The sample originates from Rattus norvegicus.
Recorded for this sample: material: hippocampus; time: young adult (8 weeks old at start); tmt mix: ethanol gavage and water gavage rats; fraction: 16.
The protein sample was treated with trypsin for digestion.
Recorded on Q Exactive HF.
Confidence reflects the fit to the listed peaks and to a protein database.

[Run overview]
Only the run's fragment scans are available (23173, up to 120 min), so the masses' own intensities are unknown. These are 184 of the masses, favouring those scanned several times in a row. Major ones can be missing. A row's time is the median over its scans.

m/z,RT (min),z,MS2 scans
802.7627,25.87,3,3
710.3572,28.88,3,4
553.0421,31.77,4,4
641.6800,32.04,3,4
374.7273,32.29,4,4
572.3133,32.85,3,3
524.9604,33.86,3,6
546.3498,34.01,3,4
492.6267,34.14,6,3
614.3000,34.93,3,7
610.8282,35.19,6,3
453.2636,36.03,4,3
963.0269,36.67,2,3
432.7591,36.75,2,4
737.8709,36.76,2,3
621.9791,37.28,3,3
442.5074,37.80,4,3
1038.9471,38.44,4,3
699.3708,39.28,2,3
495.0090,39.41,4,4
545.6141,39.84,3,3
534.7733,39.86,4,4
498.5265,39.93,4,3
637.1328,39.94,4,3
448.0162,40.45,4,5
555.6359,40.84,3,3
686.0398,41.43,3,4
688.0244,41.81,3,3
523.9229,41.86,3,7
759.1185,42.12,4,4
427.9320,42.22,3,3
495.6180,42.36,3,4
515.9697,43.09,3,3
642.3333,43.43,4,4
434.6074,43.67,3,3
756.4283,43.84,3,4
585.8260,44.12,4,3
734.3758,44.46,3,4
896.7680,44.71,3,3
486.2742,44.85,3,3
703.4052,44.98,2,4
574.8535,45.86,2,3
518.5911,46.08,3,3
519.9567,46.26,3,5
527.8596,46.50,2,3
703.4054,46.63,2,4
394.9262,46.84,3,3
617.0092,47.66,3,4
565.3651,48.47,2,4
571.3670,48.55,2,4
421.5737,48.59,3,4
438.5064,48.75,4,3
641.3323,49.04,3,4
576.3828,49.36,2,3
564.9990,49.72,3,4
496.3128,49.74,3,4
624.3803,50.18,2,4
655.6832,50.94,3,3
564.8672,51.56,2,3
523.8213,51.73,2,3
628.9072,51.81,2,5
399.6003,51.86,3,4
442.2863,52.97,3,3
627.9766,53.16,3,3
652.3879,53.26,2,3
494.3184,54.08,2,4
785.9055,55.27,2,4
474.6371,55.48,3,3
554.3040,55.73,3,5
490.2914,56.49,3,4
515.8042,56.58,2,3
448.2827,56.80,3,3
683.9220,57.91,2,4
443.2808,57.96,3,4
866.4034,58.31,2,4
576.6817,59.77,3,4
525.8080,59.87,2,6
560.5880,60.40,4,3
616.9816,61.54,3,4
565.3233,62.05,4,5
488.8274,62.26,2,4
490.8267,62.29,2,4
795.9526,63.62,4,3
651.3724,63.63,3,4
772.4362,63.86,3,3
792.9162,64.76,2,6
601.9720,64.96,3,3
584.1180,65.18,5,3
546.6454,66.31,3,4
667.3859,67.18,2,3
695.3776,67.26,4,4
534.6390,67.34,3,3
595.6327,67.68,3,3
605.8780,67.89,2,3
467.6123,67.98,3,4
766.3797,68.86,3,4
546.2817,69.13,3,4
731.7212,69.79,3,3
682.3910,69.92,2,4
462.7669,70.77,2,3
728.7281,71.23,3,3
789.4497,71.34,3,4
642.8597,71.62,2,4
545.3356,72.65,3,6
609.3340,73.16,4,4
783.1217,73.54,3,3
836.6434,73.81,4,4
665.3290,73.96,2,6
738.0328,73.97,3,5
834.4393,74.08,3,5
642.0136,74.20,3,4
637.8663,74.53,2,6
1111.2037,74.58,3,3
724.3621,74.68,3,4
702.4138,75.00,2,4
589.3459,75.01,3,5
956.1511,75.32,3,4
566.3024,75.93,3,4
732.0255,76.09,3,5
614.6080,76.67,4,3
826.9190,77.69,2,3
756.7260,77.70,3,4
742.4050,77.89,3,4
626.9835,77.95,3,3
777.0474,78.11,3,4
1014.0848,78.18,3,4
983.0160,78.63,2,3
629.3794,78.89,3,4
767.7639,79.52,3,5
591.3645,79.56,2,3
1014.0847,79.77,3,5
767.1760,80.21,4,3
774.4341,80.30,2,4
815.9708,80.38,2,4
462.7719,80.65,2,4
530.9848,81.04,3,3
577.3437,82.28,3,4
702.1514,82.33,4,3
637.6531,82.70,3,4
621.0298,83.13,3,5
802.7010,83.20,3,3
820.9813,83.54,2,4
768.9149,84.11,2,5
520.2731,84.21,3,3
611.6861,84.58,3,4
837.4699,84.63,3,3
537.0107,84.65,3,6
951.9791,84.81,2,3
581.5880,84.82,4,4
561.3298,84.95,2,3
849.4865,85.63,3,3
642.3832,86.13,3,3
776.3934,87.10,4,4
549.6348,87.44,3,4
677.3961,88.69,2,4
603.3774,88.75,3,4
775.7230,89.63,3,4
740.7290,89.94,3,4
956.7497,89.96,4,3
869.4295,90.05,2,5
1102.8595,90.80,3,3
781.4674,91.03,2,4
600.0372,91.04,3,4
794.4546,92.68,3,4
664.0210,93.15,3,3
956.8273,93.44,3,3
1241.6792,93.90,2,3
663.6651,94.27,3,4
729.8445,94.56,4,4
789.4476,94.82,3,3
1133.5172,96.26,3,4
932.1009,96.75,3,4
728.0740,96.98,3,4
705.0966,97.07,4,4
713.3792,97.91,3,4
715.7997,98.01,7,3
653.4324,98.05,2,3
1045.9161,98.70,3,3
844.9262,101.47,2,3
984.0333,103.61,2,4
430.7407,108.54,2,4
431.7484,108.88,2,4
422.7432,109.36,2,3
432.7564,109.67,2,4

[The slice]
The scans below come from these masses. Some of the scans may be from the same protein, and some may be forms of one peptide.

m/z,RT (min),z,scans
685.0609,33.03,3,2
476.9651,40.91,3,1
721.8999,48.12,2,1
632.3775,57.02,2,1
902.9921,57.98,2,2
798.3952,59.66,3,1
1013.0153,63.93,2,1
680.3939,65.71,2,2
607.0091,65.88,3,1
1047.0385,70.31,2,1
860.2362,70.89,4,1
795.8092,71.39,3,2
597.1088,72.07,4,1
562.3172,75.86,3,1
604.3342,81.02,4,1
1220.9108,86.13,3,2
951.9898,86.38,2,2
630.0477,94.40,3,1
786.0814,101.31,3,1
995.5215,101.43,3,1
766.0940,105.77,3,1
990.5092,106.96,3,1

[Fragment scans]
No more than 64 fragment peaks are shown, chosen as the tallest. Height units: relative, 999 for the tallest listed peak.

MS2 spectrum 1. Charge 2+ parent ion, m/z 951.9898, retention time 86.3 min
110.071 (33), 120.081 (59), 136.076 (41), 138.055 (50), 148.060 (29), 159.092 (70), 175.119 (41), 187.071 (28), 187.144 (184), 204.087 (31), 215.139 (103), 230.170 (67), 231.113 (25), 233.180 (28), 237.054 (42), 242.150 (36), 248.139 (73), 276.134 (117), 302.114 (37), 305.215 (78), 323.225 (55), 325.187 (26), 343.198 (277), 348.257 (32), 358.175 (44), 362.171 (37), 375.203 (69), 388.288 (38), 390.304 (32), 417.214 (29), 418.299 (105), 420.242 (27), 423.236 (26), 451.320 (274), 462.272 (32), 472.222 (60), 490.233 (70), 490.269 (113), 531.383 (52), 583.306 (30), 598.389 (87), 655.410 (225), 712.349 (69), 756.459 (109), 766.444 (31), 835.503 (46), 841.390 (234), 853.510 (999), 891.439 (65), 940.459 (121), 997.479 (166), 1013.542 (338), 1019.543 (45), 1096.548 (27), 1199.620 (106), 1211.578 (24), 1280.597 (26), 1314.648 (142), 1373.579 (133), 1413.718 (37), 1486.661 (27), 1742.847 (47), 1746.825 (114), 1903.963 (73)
Annotated peaks: no assignments
Peptide: unassigned

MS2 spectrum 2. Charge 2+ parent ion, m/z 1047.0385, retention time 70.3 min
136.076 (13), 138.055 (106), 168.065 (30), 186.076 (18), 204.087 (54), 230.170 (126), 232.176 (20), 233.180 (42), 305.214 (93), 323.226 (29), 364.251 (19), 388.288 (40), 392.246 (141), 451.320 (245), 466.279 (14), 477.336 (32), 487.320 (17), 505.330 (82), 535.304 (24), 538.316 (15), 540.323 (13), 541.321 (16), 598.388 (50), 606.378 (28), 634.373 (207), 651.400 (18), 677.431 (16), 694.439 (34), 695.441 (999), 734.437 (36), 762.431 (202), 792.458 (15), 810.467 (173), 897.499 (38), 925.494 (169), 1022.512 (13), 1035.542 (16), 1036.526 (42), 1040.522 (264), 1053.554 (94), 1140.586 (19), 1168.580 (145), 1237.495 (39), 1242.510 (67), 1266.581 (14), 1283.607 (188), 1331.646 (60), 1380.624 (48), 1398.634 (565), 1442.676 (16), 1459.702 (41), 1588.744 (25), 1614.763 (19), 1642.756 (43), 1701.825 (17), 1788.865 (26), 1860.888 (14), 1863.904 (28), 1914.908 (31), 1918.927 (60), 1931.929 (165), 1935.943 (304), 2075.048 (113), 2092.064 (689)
Annotated peaks:
immonium Y: 136.08
tag ion: 305.21
a1: 364.25
b1: 392.25
y1: 451.32
a2: 477.34
b2-H2O: 487.32
b2: 505.33
y2: 598.39
a3: 606.38
b3: 634.37
y3-H2O: 677.43
y3: 695.44
a4: 734.44
b4: 762.43
y4-H2O: 792.46
y4: 810.47
a5: 897.50
b5: 925.49
b6-H2O: 1022.51
y6-H2O: 1035.54
y6-NH3: 1036.53
b6: 1040.52
y6: 1053.55
a7: 1140.59
b7: 1168.58
b8-NH3: 1266.58
b8: 1283.61
y8: 1331.65
b9-H2O: 1380.62
b9: 1398.63
y9-NH3: 1442.68
y9: 1459.70
y10: 1588.74
a11: 1614.76
b11: 1642.76
y11: 1701.83
Peptide: (+304.21)-SLEQYDQDDPFK(+304.21) [99%]

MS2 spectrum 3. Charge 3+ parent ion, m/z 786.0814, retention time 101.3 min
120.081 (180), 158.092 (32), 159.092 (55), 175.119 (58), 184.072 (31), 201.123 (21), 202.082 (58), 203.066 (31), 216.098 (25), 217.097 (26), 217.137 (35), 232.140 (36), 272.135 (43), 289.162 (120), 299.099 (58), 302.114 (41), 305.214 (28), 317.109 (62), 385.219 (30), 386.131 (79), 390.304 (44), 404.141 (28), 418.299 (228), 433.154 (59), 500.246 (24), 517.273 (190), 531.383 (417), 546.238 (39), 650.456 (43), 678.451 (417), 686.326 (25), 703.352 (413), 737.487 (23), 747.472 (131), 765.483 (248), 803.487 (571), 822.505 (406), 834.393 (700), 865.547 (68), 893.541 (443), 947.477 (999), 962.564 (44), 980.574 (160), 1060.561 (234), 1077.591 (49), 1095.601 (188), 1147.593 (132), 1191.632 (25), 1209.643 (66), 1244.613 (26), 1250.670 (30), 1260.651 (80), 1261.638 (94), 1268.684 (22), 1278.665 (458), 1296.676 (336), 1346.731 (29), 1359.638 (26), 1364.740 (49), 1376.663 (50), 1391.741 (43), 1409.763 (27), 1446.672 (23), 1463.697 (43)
Annotated peaks:
immonium F: 120.08
y1-NH3: 158.09
immonium W: 159.09
y1: 175.12
internal-NS-H2O: 184.07
internal-SI: 201.12
internal-NS: 202.08
internal-SD: 203.07
internal-SGA: 216.10
y2: 232.14
y3-NH3: 272.14
y3: 289.16
internal-SDN-H2O: 299.10
internal-WD: 302.11
tag ion: 305.21
internal-SDN: 317.11
y4-NH3: 385.22
a1: 390.30
internal-SDNS: 404.14
b1: 418.30
internal-MWD: 433.15
y5-NH3: 500.25
y5: 517.27
b2: 531.38
internal-IMWD: 546.24
a3: 650.46
b3: 678.45
y6-NH3: 686.33
y6: 703.35
a4: 737.49
b4-H2O: 747.47
b4: 765.48
b5: 822.51
y7: 834.39
a6: 865.55
b6: 893.54
y8: 947.48
b7-H2O: 962.56
b7: 980.57
y9: 1060.56
b8-H2O: 1077.59
b8: 1095.60
y10: 1147.59
b9-H2O: 1191.63
b9: 1209.64
y11-NH3: 1244.61
y11: 1261.64
a10: 1268.68
b10-H2O: 1278.67
b10: 1296.68
y12-NH3: 1359.64
y12: 1376.66
b11-H2O: 1391.74
b11: 1409.76
y13-NH3: 1446.67
y13: 1463.70
Peptide: (+304.21)-LLFSGASDNSIIMWDIGGR [99%]

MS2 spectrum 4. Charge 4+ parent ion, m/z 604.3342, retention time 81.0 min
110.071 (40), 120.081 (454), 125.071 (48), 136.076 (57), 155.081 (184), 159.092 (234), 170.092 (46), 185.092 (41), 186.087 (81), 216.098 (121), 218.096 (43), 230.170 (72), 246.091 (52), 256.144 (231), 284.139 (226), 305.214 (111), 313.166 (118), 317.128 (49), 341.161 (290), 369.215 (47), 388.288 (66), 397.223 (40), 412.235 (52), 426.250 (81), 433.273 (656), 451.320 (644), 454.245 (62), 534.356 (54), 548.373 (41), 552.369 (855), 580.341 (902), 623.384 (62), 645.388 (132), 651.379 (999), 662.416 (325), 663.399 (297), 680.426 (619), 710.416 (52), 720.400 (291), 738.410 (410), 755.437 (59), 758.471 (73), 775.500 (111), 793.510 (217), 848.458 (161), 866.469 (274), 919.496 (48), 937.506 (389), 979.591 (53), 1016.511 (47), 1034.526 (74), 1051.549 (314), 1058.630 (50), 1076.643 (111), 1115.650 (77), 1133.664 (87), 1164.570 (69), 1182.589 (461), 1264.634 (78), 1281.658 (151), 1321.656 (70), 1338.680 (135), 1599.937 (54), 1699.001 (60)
Annotated peaks:
immonium F: 120.08
internal-GP: 155.08
immonium W: 159.09
internal-AN: 186.09
internal-SQ: 216.10
internal-NM-CO: 218.10
internal-NM: 246.09
internal-PW-CO: 256.14
internal-PW: 284.14
tag ion: 305.21
internal-ANM: 317.13
internal-GPW: 341.16
internal-PWI: 397.22
b1: 433.27
y1: 451.32
internal-GPWI: 454.25
y2-H2O: 534.36
y2: 552.37
b2: 580.34
a3: 623.38
b3: 651.38
y3-H2O: 662.42
y3-NH3: 663.40
y3: 680.43
a4: 710.42
b4-H2O: 720.40
b4: 738.41
y4-H2O: 775.50
y4: 793.51
b5-H2O: 848.46
b5: 866.47
b6-H2O: 919.50
b6: 937.51
y5: 979.59
b7-NH3: 1034.53
b7: 1051.55
y6-H2O: 1058.63
y6: 1076.64
y7-H2O: 1115.65
y7: 1133.66
b8-H2O: 1164.57
b8: 1182.59
b9-NH3: 1264.63
b9: 1281.66
b10-NH3: 1321.66
b10: 1338.68
Peptide: (+304.21)-QFASQANMVGPWIQTK(+304.21) [99%]

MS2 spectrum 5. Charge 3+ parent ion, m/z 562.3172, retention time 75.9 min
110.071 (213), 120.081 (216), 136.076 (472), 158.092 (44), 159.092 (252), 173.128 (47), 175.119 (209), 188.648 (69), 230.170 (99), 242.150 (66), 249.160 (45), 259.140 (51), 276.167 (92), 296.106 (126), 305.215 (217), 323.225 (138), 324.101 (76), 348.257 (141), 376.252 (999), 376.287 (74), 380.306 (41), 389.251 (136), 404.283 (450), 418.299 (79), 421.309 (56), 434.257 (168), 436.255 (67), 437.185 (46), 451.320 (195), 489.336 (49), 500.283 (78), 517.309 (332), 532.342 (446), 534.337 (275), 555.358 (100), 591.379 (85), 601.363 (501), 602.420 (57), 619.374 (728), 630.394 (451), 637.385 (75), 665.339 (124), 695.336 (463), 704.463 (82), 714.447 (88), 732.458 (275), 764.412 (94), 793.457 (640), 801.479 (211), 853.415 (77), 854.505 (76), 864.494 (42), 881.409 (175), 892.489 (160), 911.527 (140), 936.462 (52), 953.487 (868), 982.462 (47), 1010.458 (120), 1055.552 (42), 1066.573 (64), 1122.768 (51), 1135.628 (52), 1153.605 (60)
Annotated peaks:
immonium Y: 136.08
y1-NH3: 158.09
y1: 175.12
internal-LQ: 242.15
y2-NH3: 259.14
y2: 276.17
internal-C(+57.02)Y-CO: 296.11
tag ion: 305.22
internal-C(+57.02)Y: 324.10
a1: 376.29
y3: 389.25
b1: 404.28
internal-LC(+57.02)Y: 437.19
y4-NH3: 500.28
y4: 517.31
b2: 532.34
a3: 591.38
b3-H2O: 601.36
b3: 619.37
y5: 630.39
a4: 704.46
b4-H2O: 714.45
b4: 732.46
y6: 793.46
a5: 864.49
b5: 892.49
y7-NH3: 936.46
y7: 953.49
b6: 1055.55
y8: 1066.57
y9: 1153.61
Peptide: (+304.21)-VQSLC(+57.02)YLQLTR [99%]

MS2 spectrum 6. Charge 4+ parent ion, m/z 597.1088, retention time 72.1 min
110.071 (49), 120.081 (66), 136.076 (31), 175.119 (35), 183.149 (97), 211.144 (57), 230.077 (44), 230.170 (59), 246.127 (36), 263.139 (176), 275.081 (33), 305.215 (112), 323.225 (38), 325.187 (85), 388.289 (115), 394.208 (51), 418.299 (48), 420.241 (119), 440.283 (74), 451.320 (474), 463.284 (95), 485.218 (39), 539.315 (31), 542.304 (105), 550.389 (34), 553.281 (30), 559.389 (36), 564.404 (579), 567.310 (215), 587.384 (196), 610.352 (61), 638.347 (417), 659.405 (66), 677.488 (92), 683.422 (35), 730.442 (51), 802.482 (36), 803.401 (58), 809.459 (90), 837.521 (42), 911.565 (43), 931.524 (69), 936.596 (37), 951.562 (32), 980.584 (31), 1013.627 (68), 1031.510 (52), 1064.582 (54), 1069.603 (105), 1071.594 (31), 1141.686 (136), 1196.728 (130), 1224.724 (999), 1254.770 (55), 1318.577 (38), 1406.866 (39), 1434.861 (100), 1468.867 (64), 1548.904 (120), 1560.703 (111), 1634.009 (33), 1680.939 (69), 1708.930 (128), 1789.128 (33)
Annotated peaks:
immonium F: 120.08
internal-PL-CO: 183.15
internal-PL: 211.14
internal-NC(+57.02): 275.08
tag ion: 305.22
internal-PLN: 325.19
b1: 420.24
y1: 451.32
internal-PLNC(+57.02): 485.22
a2: 539.32
y2: 564.40
b2: 567.31
internal-PGK(+304.21): 587.38
a3: 610.35
b3: 638.35
y3: 677.49
y4: 837.52
internal-PGK(+304.21)PLN: 911.57
y5: 951.56
a6: 1196.73
b6: 1224.72
a8: 1406.87
b8: 1434.86
b9: 1548.90
y9-NH3: 1634.01
a10: 1680.94
b10: 1708.93
Peptide: (+304.21)-DFAPGK(+304.21)PLNC(+57.02)IIK(+304.21) [99%]

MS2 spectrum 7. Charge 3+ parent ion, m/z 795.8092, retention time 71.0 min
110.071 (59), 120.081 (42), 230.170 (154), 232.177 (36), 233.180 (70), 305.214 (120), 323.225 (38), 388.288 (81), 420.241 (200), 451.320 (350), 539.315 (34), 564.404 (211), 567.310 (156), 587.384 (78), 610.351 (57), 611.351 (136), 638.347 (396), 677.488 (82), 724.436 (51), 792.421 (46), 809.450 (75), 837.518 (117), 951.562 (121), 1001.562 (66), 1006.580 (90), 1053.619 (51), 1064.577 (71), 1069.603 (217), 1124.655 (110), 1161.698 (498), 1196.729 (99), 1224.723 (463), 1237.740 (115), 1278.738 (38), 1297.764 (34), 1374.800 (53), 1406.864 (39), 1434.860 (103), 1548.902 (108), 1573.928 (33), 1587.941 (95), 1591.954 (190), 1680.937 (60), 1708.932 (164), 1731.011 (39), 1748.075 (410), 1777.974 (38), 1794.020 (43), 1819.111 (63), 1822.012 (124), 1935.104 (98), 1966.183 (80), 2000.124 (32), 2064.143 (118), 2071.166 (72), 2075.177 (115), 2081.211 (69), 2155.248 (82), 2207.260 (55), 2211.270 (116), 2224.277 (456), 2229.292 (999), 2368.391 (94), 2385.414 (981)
The same neutral mass as scan 6, at another charge. Shared peaks include that scan's b8, b9, b10, y1, y2, y3, y4 and y5.
Annotated peaks:
immonium F: 120.08
tag ion: 305.21
b1: 420.24
y1: 451.32
a2: 539.32
y2: 564.40
b2: 567.31
internal-PGK(+304.21): 587.38
a3: 610.35
b3: 638.35
y3: 677.49
b5: 792.42
y4: 837.52
y5: 951.56
y7: 1161.70
a6: 1196.73
b6: 1224.72
a8: 1406.86
b8: 1434.86
b9: 1548.90
a10: 1680.94
b10: 1708.93
y10: 1748.08
a11: 1794.02
y11: 1819.11
b11: 1822.01
b12: 1935.10
y12: 1966.18
p: 2385.41
Peptide: (+304.21)-DFAPGK(+304.21)PLNC(+57.02)IIK(+304.21) [99%]

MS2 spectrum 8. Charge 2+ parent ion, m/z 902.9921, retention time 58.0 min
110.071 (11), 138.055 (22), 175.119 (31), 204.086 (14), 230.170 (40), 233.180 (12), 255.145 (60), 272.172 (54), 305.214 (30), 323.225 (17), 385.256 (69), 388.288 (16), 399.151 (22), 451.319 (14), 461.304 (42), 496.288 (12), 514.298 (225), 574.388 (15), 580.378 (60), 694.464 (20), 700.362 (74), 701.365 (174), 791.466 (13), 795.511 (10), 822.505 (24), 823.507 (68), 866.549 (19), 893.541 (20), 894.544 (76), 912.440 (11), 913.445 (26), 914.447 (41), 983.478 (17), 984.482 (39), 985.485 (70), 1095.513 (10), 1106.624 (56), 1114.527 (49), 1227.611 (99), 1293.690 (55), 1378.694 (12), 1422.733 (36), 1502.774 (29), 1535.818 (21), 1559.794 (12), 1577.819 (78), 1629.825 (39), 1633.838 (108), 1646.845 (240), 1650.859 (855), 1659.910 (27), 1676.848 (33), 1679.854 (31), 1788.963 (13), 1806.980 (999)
Annotated peaks:
y1: 175.12
y2-NH3: 255.15
y2: 272.17
tag ion: 305.21
y3: 385.26
y4-H2O: 496.29
y4: 514.30
b2: 580.38
y6: 700.36
b4: 822.51
b5: 893.54
y8: 912.44
y9: 983.48
Peptide: FK(+304.21)LEAPDADELPR [99%]

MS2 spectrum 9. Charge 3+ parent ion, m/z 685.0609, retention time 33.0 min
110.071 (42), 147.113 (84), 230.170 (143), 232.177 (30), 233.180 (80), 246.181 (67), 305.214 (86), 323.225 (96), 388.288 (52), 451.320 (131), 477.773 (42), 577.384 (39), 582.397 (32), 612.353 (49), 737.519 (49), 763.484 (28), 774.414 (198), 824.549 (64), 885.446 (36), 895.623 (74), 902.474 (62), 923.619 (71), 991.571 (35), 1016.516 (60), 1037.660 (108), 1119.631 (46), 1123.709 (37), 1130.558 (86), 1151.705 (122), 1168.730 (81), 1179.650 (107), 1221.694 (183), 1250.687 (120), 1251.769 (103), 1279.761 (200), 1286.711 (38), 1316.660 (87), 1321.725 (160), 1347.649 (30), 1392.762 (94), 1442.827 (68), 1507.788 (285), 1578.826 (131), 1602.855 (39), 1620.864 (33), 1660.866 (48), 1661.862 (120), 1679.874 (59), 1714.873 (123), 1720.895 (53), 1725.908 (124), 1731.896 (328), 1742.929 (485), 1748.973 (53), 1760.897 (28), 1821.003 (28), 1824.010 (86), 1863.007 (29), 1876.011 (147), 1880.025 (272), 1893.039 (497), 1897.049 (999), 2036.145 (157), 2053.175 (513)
Annotated peaks:
tag ion: 305.21
y1: 451.32
b1: 737.52
y3: 774.41
b2: 824.55
y4-NH3: 885.45
a3: 895.62
y4: 902.47
b3: 923.62
y5: 1016.52
b4: 1037.66
a5: 1123.71
y6: 1130.56
b5: 1151.71
a6: 1251.77
b6: 1279.76
y8: 1316.66
b7: 1442.83
b8: 1602.86
p: 2053.18
Peptide: (+304.21)-K(+304.21)SVNNQYC(+57.02)K(+304.21) [99%]

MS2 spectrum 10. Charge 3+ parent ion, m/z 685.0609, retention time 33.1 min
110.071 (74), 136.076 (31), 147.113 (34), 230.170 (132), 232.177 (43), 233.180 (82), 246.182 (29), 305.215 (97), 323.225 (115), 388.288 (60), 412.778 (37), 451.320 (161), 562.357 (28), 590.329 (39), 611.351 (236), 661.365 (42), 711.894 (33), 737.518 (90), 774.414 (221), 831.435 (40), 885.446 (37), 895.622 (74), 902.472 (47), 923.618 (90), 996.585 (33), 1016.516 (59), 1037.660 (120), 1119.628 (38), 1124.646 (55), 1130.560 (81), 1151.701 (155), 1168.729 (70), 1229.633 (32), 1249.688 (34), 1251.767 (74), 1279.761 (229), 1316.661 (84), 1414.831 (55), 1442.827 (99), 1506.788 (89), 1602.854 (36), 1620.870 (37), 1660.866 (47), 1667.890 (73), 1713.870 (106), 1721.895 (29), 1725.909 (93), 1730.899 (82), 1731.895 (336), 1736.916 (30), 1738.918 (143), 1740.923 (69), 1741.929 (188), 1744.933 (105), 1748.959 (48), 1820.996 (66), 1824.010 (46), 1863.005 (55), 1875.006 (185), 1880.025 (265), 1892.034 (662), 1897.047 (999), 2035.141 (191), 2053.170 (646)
Same precursor as scan 9 and at about the same time. Recurring here: scan 9's b7, b8, y1, y3, y4, y5, y6 and y8.
Annotated peaks:
immonium Y: 136.08
tag ion: 305.22
b2^2+: 412.78
y1: 451.32
y2: 611.35
b1: 737.52
y3: 774.41
y4-NH3: 885.45
a3: 895.62
y4: 902.47
b3: 923.62
y5: 1016.52
b4: 1037.66
y6: 1130.56
b5: 1151.70
y7: 1229.63
a6: 1251.77
b6: 1279.76
y8: 1316.66
a7: 1414.83
b7: 1442.83
b8: 1602.85
p: 2053.17
Peptide: (+304.21)-K(+304.21)SVNNQYC(+57.02)K(+304.21) [99%]

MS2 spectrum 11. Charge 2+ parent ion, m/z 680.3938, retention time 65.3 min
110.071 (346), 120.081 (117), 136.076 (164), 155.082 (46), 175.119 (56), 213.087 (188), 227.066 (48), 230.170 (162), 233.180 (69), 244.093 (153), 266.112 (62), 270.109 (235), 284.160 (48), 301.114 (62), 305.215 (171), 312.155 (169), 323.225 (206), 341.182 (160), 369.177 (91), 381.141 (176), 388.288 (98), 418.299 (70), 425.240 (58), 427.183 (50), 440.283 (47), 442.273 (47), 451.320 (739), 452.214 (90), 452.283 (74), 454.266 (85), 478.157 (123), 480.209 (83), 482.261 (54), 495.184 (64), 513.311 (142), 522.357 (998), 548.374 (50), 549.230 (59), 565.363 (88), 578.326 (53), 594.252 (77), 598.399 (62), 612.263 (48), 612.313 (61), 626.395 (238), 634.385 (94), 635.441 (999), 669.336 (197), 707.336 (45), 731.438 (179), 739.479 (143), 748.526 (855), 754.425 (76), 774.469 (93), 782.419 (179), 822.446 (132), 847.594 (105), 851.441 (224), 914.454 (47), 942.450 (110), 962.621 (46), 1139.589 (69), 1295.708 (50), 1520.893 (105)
Annotated peaks: no assignments
Peptide: unidentified

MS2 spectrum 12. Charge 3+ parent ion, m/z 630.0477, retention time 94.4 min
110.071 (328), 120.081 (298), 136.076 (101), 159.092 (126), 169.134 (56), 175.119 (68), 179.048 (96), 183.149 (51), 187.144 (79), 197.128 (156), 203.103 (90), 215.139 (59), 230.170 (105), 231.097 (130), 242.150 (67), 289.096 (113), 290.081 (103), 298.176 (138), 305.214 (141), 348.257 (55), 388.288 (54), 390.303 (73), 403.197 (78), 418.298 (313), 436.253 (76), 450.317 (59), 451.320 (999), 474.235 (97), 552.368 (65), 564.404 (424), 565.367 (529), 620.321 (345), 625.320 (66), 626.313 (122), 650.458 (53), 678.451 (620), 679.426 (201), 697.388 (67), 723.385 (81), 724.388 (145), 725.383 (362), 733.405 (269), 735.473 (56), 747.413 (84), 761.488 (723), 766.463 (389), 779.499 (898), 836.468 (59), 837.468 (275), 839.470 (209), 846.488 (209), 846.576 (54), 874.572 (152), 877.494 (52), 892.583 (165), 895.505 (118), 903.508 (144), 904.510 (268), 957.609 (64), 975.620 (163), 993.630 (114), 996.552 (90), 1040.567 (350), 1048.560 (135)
Annotated peaks:
immonium F: 120.08
internal-LT-CO: 187.14
internal-LT-H2O: 197.13
internal-TE-CO: 203.10
internal-LT: 215.14
internal-TE: 231.10
tag ion: 305.21
a1: 390.30
b1: 418.30
y1: 451.32
y2: 564.40
b2: 565.37
a3: 650.46
b3: 678.45
y3: 679.43
b4-H2O: 761.49
y4: 766.46
b4: 779.50
b5-H2O: 874.57
y5-H2O: 877.49
b5: 892.58
y5: 895.51
b6-H2O: 975.62
b6: 993.63
y6: 996.55
Peptide: (+304.21)-IFLTLTESDLK(+304.21) [99%]

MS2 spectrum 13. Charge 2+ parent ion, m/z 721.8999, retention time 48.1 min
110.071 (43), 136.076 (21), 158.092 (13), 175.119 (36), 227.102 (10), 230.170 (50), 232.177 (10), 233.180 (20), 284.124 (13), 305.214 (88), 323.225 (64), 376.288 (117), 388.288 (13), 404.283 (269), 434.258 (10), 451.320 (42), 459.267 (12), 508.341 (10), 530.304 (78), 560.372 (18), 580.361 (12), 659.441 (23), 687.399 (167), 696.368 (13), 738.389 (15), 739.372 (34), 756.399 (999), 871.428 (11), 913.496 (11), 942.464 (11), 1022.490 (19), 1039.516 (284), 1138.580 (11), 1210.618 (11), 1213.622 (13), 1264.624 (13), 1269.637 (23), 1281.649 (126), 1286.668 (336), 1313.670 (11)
Annotated peaks:
y1-NH3: 158.09
y1: 175.12
internal-PE: 227.10
internal-PAD: 284.12
tag ion: 305.21
a1: 376.29
b1: 404.28
y5: 459.27
y6: 530.30
b4: 687.40
y8-H2O: 738.39
y8-NH3: 739.37
y8: 756.40
y9: 871.43
b6: 913.50
y10: 942.46
y11-NH3: 1022.49
y11: 1039.52
Peptide: (+304.21)-VPADPEAGGLGR [99%]

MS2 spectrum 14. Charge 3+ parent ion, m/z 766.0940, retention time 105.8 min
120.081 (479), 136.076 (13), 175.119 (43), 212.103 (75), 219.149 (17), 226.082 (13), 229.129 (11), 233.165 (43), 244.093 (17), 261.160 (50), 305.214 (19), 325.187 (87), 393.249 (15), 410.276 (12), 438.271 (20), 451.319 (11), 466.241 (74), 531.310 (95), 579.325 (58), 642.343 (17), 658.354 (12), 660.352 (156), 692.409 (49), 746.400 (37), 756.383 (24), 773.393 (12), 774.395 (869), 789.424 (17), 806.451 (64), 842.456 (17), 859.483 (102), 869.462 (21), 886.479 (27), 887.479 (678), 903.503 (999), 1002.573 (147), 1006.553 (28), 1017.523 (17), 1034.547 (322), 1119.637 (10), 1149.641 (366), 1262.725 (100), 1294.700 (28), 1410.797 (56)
Annotated peaks:
immonium F: 120.08
immonium Y: 136.08
y1: 175.12
internal-PN: 212.10
internal-EN-H2O: 226.08
y2-NH3: 229.13
internal-IF-CO: 233.17
internal-EN: 244.09
internal-IF: 261.16
tag ion: 305.21
internal-PNL: 325.19
internal-PNLI: 438.27
y4: 466.24
b2: 531.31
y5: 579.33
b3-H2O: 642.34
internal-PNLIGY: 658.35
b3: 660.35
y6: 692.41
a4: 746.40
b4-H2O: 756.38
b4: 774.40
y7-NH3: 789.42
y7: 806.45
a5: 859.48
b5-H2O: 869.46
y8-NH3: 886.48
b5: 887.48
y8: 903.50
y9: 1002.57
a6: 1006.55
b6-NH3: 1017.52
b6: 1034.55
y10: 1149.64
y11: 1262.73
b8: 1294.70
Peptide: (+304.21)-PEENIFLFVPNLIGYAR [99%]

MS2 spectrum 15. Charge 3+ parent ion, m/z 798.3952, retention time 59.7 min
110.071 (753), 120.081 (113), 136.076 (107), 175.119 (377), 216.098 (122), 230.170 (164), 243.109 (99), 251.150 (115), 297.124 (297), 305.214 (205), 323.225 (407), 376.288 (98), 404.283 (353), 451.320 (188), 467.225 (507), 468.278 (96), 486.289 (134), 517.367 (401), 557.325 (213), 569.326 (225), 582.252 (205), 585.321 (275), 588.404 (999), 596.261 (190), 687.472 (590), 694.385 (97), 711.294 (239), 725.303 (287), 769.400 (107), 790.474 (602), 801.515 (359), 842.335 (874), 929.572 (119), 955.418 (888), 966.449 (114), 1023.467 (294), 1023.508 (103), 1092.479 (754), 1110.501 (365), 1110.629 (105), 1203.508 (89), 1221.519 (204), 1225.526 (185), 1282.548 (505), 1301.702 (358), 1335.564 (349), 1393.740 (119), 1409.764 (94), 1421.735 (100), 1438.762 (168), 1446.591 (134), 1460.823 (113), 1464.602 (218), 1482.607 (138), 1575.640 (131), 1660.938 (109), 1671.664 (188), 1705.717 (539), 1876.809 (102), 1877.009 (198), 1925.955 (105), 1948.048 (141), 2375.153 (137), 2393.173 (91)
Annotated peaks:
immonium H: 110.07
immonium Y: 136.08
y1: 175.12
internal-NQ: 243.11
internal-HL: 251.15
tag ion: 305.21
a1: 376.29
b1: 404.28
y3: 467.23
b2: 517.37
y4: 582.25
b3: 588.40
b4: 687.47
y5: 711.29
b5: 801.52
y6: 842.34
b6: 929.57
y7: 955.42
y8: 1092.48
y9-H2O: 1203.51
y9: 1221.52
b9: 1301.70
y10: 1335.56
b10-NH3: 1421.74
b10: 1438.76
y11-H2O: 1446.59
y11: 1464.60
y12-NH3: 1575.64
y15: 1876.81
p: 2393.17
Peptide: (+304.21)-VLAVNQENEHLMEDYER [99%]

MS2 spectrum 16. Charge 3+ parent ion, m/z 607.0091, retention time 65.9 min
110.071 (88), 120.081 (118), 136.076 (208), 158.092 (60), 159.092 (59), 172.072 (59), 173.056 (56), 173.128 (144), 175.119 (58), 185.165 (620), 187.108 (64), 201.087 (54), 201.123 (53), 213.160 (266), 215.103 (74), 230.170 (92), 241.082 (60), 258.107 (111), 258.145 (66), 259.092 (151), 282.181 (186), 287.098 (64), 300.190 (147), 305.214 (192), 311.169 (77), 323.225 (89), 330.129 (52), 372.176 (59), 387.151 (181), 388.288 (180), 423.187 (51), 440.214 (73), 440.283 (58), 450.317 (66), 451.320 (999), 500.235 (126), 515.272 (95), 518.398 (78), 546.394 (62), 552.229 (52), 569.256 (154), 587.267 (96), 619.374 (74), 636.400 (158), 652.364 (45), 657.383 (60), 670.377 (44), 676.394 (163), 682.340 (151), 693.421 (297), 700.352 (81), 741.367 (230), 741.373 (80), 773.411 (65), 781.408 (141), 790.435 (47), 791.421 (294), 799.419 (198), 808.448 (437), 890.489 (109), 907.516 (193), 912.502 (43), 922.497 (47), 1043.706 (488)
Annotated peaks:
internal-GN: 172.07
internal-DG: 173.06
internal-SI-CO: 173.13
a2: 185.17
internal-VS: 187.11
internal-AE: 201.09
internal-SI: 201.12
b2: 213.16
internal-VD: 215.10
internal-EE-H2O: 241.08
internal-GAE: 258.11
internal-SIG: 258.15
internal-EE: 259.09
b3-H2O: 282.18
internal-DGN: 287.10
b3: 300.19
tag ion: 305.21
internal-AEE: 330.13
internal-EEI: 372.18
internal-GAEE: 387.15
y1: 451.32
y3-NH3: 619.37
y3: 636.40
b7-H2O: 652.36
b7: 670.38
y4-NH3: 676.39
y4: 693.42
b8-H2O: 781.41
y5-H2O: 790.44
y5-NH3: 791.42
b8: 799.42
y5: 808.45
y6-NH3: 890.49
y6: 907.52
b9: 912.50
Peptide: LVSIGAEEIVDGNAK(+304.21) [99%]

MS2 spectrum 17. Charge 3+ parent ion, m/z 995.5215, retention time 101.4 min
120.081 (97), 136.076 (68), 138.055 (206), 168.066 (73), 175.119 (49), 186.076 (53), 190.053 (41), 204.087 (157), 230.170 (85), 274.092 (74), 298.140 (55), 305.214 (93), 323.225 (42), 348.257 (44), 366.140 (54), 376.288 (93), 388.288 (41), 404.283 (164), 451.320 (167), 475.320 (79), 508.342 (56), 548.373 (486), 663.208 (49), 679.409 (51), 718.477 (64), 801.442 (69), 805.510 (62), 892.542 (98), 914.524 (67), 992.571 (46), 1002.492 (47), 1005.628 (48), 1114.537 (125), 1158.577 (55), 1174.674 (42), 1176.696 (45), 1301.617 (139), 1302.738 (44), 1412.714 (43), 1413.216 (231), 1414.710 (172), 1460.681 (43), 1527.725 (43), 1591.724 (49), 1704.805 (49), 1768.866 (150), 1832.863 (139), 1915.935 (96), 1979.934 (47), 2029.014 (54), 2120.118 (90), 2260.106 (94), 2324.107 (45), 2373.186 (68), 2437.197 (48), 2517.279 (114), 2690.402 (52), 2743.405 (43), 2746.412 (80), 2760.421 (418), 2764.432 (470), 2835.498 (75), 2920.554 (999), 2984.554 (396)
Annotated peaks:
immonium F: 120.08
tag ion: 305.21
a1: 376.29
b1: 404.28
y1: 451.32
b2: 475.32
y2: 548.37
y4: 718.48
y5: 805.51
y6: 892.54
y7: 1005.63
b11: 1460.68
b12-CH4SO: 1527.73
b12: 1591.72
b13: 1704.81
b14-CH4SO: 1768.87
b14: 1832.86
b15-CH4SO: 1915.94
b15: 1979.93
b16-CH4SO: 2029.01
b19-CH4SO: 2260.11
b19: 2324.11
b20-CH4SO: 2373.19
b20: 2437.20
y21-CH4SO: 2517.28
p: 2984.55
Peptide: (+304.21)-VAMQDATAQM(+15.99)AMLQFISSGLPK(+304.21) plus a sodium ion in place of a proton (+21.982 Da), site not determined [80%] / (+304.21)-VAM(+15.99)QDATAQMAMLQFISSGLPK(+304.21) + a sodium ion in place of a proton (+21.982 Da) (site open) [5%] / something else [15%]

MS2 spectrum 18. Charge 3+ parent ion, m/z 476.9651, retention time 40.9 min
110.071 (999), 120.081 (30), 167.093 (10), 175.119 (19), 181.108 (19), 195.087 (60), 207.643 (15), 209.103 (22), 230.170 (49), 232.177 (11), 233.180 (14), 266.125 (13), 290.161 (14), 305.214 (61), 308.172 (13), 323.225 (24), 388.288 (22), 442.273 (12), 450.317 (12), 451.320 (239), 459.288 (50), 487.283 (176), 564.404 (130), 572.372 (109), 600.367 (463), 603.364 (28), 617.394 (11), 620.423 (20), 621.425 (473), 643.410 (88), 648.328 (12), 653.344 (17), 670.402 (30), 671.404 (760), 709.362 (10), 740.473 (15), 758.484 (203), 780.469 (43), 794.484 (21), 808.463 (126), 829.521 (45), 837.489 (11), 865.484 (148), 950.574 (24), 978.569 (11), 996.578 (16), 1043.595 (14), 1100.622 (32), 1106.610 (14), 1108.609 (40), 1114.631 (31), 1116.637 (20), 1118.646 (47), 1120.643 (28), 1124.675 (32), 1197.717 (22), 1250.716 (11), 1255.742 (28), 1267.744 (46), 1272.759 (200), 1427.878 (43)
Annotated peaks:
immonium H: 110.07
internal-HG-CO: 167.09
internal-AH-CO: 181.11
internal-HG: 195.09
internal-AH: 209.10
internal-AHG: 266.13
tag ion: 305.21
internal-HGL: 308.17
y1: 451.32
a2: 459.29
b2: 487.28
y2: 564.40
a3: 572.37
b3: 600.37
y3: 621.43
a4: 643.41
b4: 671.40
y4-H2O: 740.47
y4: 758.48
a5: 780.47
b5: 808.46
y5: 829.52
a6: 837.49
b6: 865.48
a7: 950.57
b7: 978.57
Peptide: (+304.21)-Q(-17.03)ALAHGLK(+304.21) [75%] / something else [25%]

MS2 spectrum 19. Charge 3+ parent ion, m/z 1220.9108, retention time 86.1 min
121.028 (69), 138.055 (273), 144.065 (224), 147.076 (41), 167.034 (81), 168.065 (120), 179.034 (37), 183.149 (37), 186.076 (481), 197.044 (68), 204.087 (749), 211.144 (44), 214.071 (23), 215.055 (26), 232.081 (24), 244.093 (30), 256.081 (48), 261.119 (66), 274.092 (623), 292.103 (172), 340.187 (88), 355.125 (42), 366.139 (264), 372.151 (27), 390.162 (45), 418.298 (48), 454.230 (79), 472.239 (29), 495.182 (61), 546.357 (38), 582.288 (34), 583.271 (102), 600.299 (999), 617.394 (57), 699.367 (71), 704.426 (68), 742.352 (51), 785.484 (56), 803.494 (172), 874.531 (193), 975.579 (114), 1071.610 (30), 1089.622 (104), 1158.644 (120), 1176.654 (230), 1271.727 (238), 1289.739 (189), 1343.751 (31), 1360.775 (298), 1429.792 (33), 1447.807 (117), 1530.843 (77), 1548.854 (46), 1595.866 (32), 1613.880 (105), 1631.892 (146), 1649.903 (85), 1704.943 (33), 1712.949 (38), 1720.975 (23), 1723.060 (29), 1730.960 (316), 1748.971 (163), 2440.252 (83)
Annotated peaks: no assignments
Peptide: not identified

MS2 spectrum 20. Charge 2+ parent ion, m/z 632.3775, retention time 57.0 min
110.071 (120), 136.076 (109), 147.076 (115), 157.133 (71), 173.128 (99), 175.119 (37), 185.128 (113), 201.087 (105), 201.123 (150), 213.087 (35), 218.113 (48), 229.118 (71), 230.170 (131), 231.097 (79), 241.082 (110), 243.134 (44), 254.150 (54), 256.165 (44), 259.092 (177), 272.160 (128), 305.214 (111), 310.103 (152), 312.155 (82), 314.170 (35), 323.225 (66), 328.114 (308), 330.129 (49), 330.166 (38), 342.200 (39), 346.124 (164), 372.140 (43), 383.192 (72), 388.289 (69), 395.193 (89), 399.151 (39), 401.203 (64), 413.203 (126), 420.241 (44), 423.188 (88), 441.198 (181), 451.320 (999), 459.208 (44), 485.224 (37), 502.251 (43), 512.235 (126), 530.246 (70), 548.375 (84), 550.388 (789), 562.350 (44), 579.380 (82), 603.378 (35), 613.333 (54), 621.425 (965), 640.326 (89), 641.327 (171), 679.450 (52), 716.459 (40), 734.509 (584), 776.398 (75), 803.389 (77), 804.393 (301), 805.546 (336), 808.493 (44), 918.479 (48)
Annotated peaks:
internal-LA-CO: 157.13
internal-SL-CO: 173.13
internal-LA: 185.13
internal-SL: 201.12
a2: 231.10
b2-H2O: 241.08
internal-SLA-H2O: 254.15
internal-ALA: 256.17
b2: 259.09
internal-SLA: 272.16
tag ion: 305.21
internal-ESL-H2O: 312.16
b3-H2O: 328.11
internal-ESL: 330.17
b3: 346.12
internal-ESLA: 401.20
b4-H2O: 441.20
y1: 451.32
b4: 459.21
a5: 502.25
b5-H2O: 512.24
b5: 530.25
y2: 550.39
y3: 621.43
y4: 734.51
y5: 805.55
Peptide: EESLALAVK(+304.21) [99%]

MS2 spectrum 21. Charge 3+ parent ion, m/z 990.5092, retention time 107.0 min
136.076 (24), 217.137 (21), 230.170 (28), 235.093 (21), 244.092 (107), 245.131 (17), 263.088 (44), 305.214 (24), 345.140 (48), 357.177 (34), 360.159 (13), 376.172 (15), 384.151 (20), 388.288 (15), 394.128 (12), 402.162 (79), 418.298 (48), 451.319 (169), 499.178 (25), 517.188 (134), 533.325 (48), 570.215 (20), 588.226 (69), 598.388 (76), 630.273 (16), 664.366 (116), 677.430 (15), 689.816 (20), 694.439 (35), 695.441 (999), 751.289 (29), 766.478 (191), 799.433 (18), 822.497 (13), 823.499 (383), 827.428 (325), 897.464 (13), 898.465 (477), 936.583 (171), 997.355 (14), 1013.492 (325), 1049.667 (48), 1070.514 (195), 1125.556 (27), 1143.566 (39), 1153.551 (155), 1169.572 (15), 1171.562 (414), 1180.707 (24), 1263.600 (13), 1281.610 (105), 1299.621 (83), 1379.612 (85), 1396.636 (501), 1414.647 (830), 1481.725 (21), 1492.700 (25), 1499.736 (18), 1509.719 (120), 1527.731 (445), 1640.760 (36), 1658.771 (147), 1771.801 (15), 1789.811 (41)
Annotated peaks:
immonium Y: 136.08
internal-LM-CO: 217.14
internal-MM-CO: 235.09
internal-QD: 244.09
internal-LM: 245.13
internal-MM: 263.09
tag ion: 305.21
internal-TQD: 345.14
internal-QDL: 357.18
internal-DLM: 360.16
internal-LMM: 376.17
internal-MMM: 394.13
internal-DGTQ: 402.16
b1: 418.30
y1: 451.32
b2: 533.33
y2: 598.39
b3: 664.37
y3-H2O: 677.43
y3: 695.44
y4: 766.48
a4: 799.43
y5: 823.50
b4: 827.43
b5: 898.47
y6: 936.58
b6: 1013.49
y7: 1049.67
b7: 1070.51
a8: 1143.57
b8-H2O: 1153.55
b8: 1171.56
y8: 1180.71
b9-H2O: 1281.61
b9: 1299.62
b10-H2O: 1396.64
b10: 1414.65
a11: 1499.74
b11-H2O: 1509.72
b11: 1527.73
b12-H2O: 1640.76
b12: 1658.77
b13-H2O: 1771.80
b13: 1789.81
Peptide: (+304.21)-IDMYADGTQDLMMMIIGAPFK(+304.21) [99%]

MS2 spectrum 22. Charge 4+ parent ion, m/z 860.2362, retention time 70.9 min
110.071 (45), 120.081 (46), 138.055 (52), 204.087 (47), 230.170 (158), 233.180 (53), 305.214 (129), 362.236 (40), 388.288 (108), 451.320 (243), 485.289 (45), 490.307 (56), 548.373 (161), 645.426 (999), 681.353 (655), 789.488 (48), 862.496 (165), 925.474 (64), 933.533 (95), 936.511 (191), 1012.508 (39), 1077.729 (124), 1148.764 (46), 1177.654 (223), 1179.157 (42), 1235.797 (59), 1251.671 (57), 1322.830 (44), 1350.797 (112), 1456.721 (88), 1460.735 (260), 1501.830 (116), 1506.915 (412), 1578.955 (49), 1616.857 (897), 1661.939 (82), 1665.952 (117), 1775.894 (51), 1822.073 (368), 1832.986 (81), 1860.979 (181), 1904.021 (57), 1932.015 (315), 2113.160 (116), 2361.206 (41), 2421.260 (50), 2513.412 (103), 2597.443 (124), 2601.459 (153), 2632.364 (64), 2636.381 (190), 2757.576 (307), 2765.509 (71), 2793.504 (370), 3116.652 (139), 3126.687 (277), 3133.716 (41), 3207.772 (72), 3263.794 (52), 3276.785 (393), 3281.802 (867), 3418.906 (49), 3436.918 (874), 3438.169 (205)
Annotated peaks:
immonium F: 120.08
tag ion: 305.21
b1: 362.24
y1: 451.32
y2: 548.37
y3: 645.43
b4: 681.35
internal-PSSSAK(+304.21): 862.50
b6: 925.47
internal-PFSGK(+304.21)D: 936.51
b7: 1012.51
y4: 1077.73
y5: 1148.76
y6: 1235.80
y7: 1322.83
b9: 1501.83
y9: 1506.92
b10: 1616.86
y12: 1822.07
a12: 1832.99
b12: 1860.98
a13: 1904.02
b13: 1932.02
b18: 2361.21
y18: 2757.58
a19: 2765.51
b19: 2793.50
Peptide: (+304.21)-GFGDPFSGK(+304.21)DPFAPSSSAK(+304.21)PPK(+304.21) [99%]

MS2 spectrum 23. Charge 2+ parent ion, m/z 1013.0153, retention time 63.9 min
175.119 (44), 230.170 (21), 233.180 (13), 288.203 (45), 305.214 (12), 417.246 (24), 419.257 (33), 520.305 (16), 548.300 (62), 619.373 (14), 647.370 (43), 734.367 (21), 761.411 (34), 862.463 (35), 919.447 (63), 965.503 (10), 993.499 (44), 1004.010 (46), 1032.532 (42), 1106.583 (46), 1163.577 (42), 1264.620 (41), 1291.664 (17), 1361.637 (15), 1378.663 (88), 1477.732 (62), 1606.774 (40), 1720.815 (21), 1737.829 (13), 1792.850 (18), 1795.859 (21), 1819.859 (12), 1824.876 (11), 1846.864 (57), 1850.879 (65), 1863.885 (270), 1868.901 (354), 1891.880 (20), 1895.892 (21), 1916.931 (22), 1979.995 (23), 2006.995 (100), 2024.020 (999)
Annotated peaks:
y1: 175.12
y2: 288.20
tag ion: 305.21
y3: 417.25
b1: 419.26
a2: 520.31
b2: 548.30
a3: 619.37
b3: 647.37
y6: 734.37
b4: 761.41
b5: 862.46
y8: 919.45
a6: 965.50
b6: 993.50
p-H2O^2+: 1004.01
y9: 1032.53
b7: 1106.58
y10: 1163.58
y11: 1264.62
b9: 1291.66
y12-NH3: 1361.64
y12: 1378.66
y13: 1477.73
y14: 1606.77
b13-NH3: 1720.82
b13: 1737.83
Peptide: (+304.21)-NEVNTMLGQSTEELR [99%]

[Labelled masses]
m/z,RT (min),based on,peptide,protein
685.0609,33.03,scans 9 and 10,(+304.21)-K(+304.21)SVNNQYC(+57.02)K(+304.21),Ptpn3
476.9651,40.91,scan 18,(+304.21)-Q(-17.03)ALAHGLK(+304.21) (uncertain),"Aco2, if the peptide is right"
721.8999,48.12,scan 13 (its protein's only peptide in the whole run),(+304.21)-VPADPEAGGLGR,Dcaf5 (rests on one peptide)
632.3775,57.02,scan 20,EESLALAVK(+304.21),Gsta4
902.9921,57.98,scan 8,FK(+304.21)LEAPDADELPR,Aco2
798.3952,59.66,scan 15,(+304.21)-VLAVNQENEHLMEDYER,Actn4
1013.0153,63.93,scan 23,(+304.21)-NEVNTMLGQSTEELR,Apoe
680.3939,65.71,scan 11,unknown,-
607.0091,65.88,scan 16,LVSIGAEEIVDGNAK(+304.21),Actn4
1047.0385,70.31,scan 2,(+304.21)-SLEQYDQDDPFK(+304.21),Eps15l1
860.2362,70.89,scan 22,(+304.21)-GFGDPFSGK(+304.21)DPFAPSSSAK(+304.21)PPK(+304.21),Eps15l1
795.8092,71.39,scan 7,(+304.21)-DFAPGK(+304.21)PLNC(+57.02)IIK(+304.21),Aco2
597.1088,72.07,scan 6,(+304.21)-DFAPGK(+304.21)PLNC(+57.02)IIK(+304.21),Aco2
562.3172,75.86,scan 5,(+304.21)-VQSLC(+57.02)YLQLTR,Wdfy1
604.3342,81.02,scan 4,(+304.21)-QFASQANMVGPWIQTK(+304.21),Actn4
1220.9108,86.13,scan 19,unknown,-
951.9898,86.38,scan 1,unknown,-
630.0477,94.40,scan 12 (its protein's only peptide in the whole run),(+304.21)-IFLTLTESDLK(+304.21),Anks3 (rests on one peptide)
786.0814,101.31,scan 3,(+304.21)-LLFSGASDNSIIMWDIGGR,Wdfy1
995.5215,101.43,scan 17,"(+304.21)-VAMQDATAQM(+15.99)AMLQFISSGLPK(+304.21), carrying a sodium ion in place of a proton (+21.982 Da) at an undetermined site (site uncertain)",Aco2
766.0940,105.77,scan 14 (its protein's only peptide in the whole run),(+304.21)-PEENIFLFVPNLIGYAR,Cdipt (rests on one peptide)
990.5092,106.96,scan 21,(+304.21)-IDMYADGTQDLMMMIIGAPFK(+304.21),Gsta4

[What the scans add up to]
- Scans 2 and 22: 2 peptides of Epidermal growth factor receptor pathway substrate 15-like 1 (Eps15l1, A0A0G2QC53). These scans cover residues 560-571 and 799-820 of its 878 residues.
- Scans 3 and 5: 2 peptides of WD repeat and FYVE domain-containing protein 1 (Wdfy1, A0A0G2K3L8). These scans cover residues 213-231 and 245-255 of its 410 residues.
- Scans 4, 15 and 16: 3 peptides of Alpha-actinin-4 (Actn4, Q9QXQ0). These scans cover residues 126-140, 284-300 and 653-668 of its 911 residues.
- Scans 6, 7, 8 and 17: 3 peptides of Aconitate hydratase, mitochondrial (Aco2, Q9ER34). These scans cover residues 96-117, 522-534 and 731-743 of its 780 residues. Scan 18 may belong here too.
- Scans 20 and 21: 2 peptides of Glutathione S-transferase alpha-4 (Gsta4, P14942). These scans cover residues 92-112 and 118-126 of its 222 residues.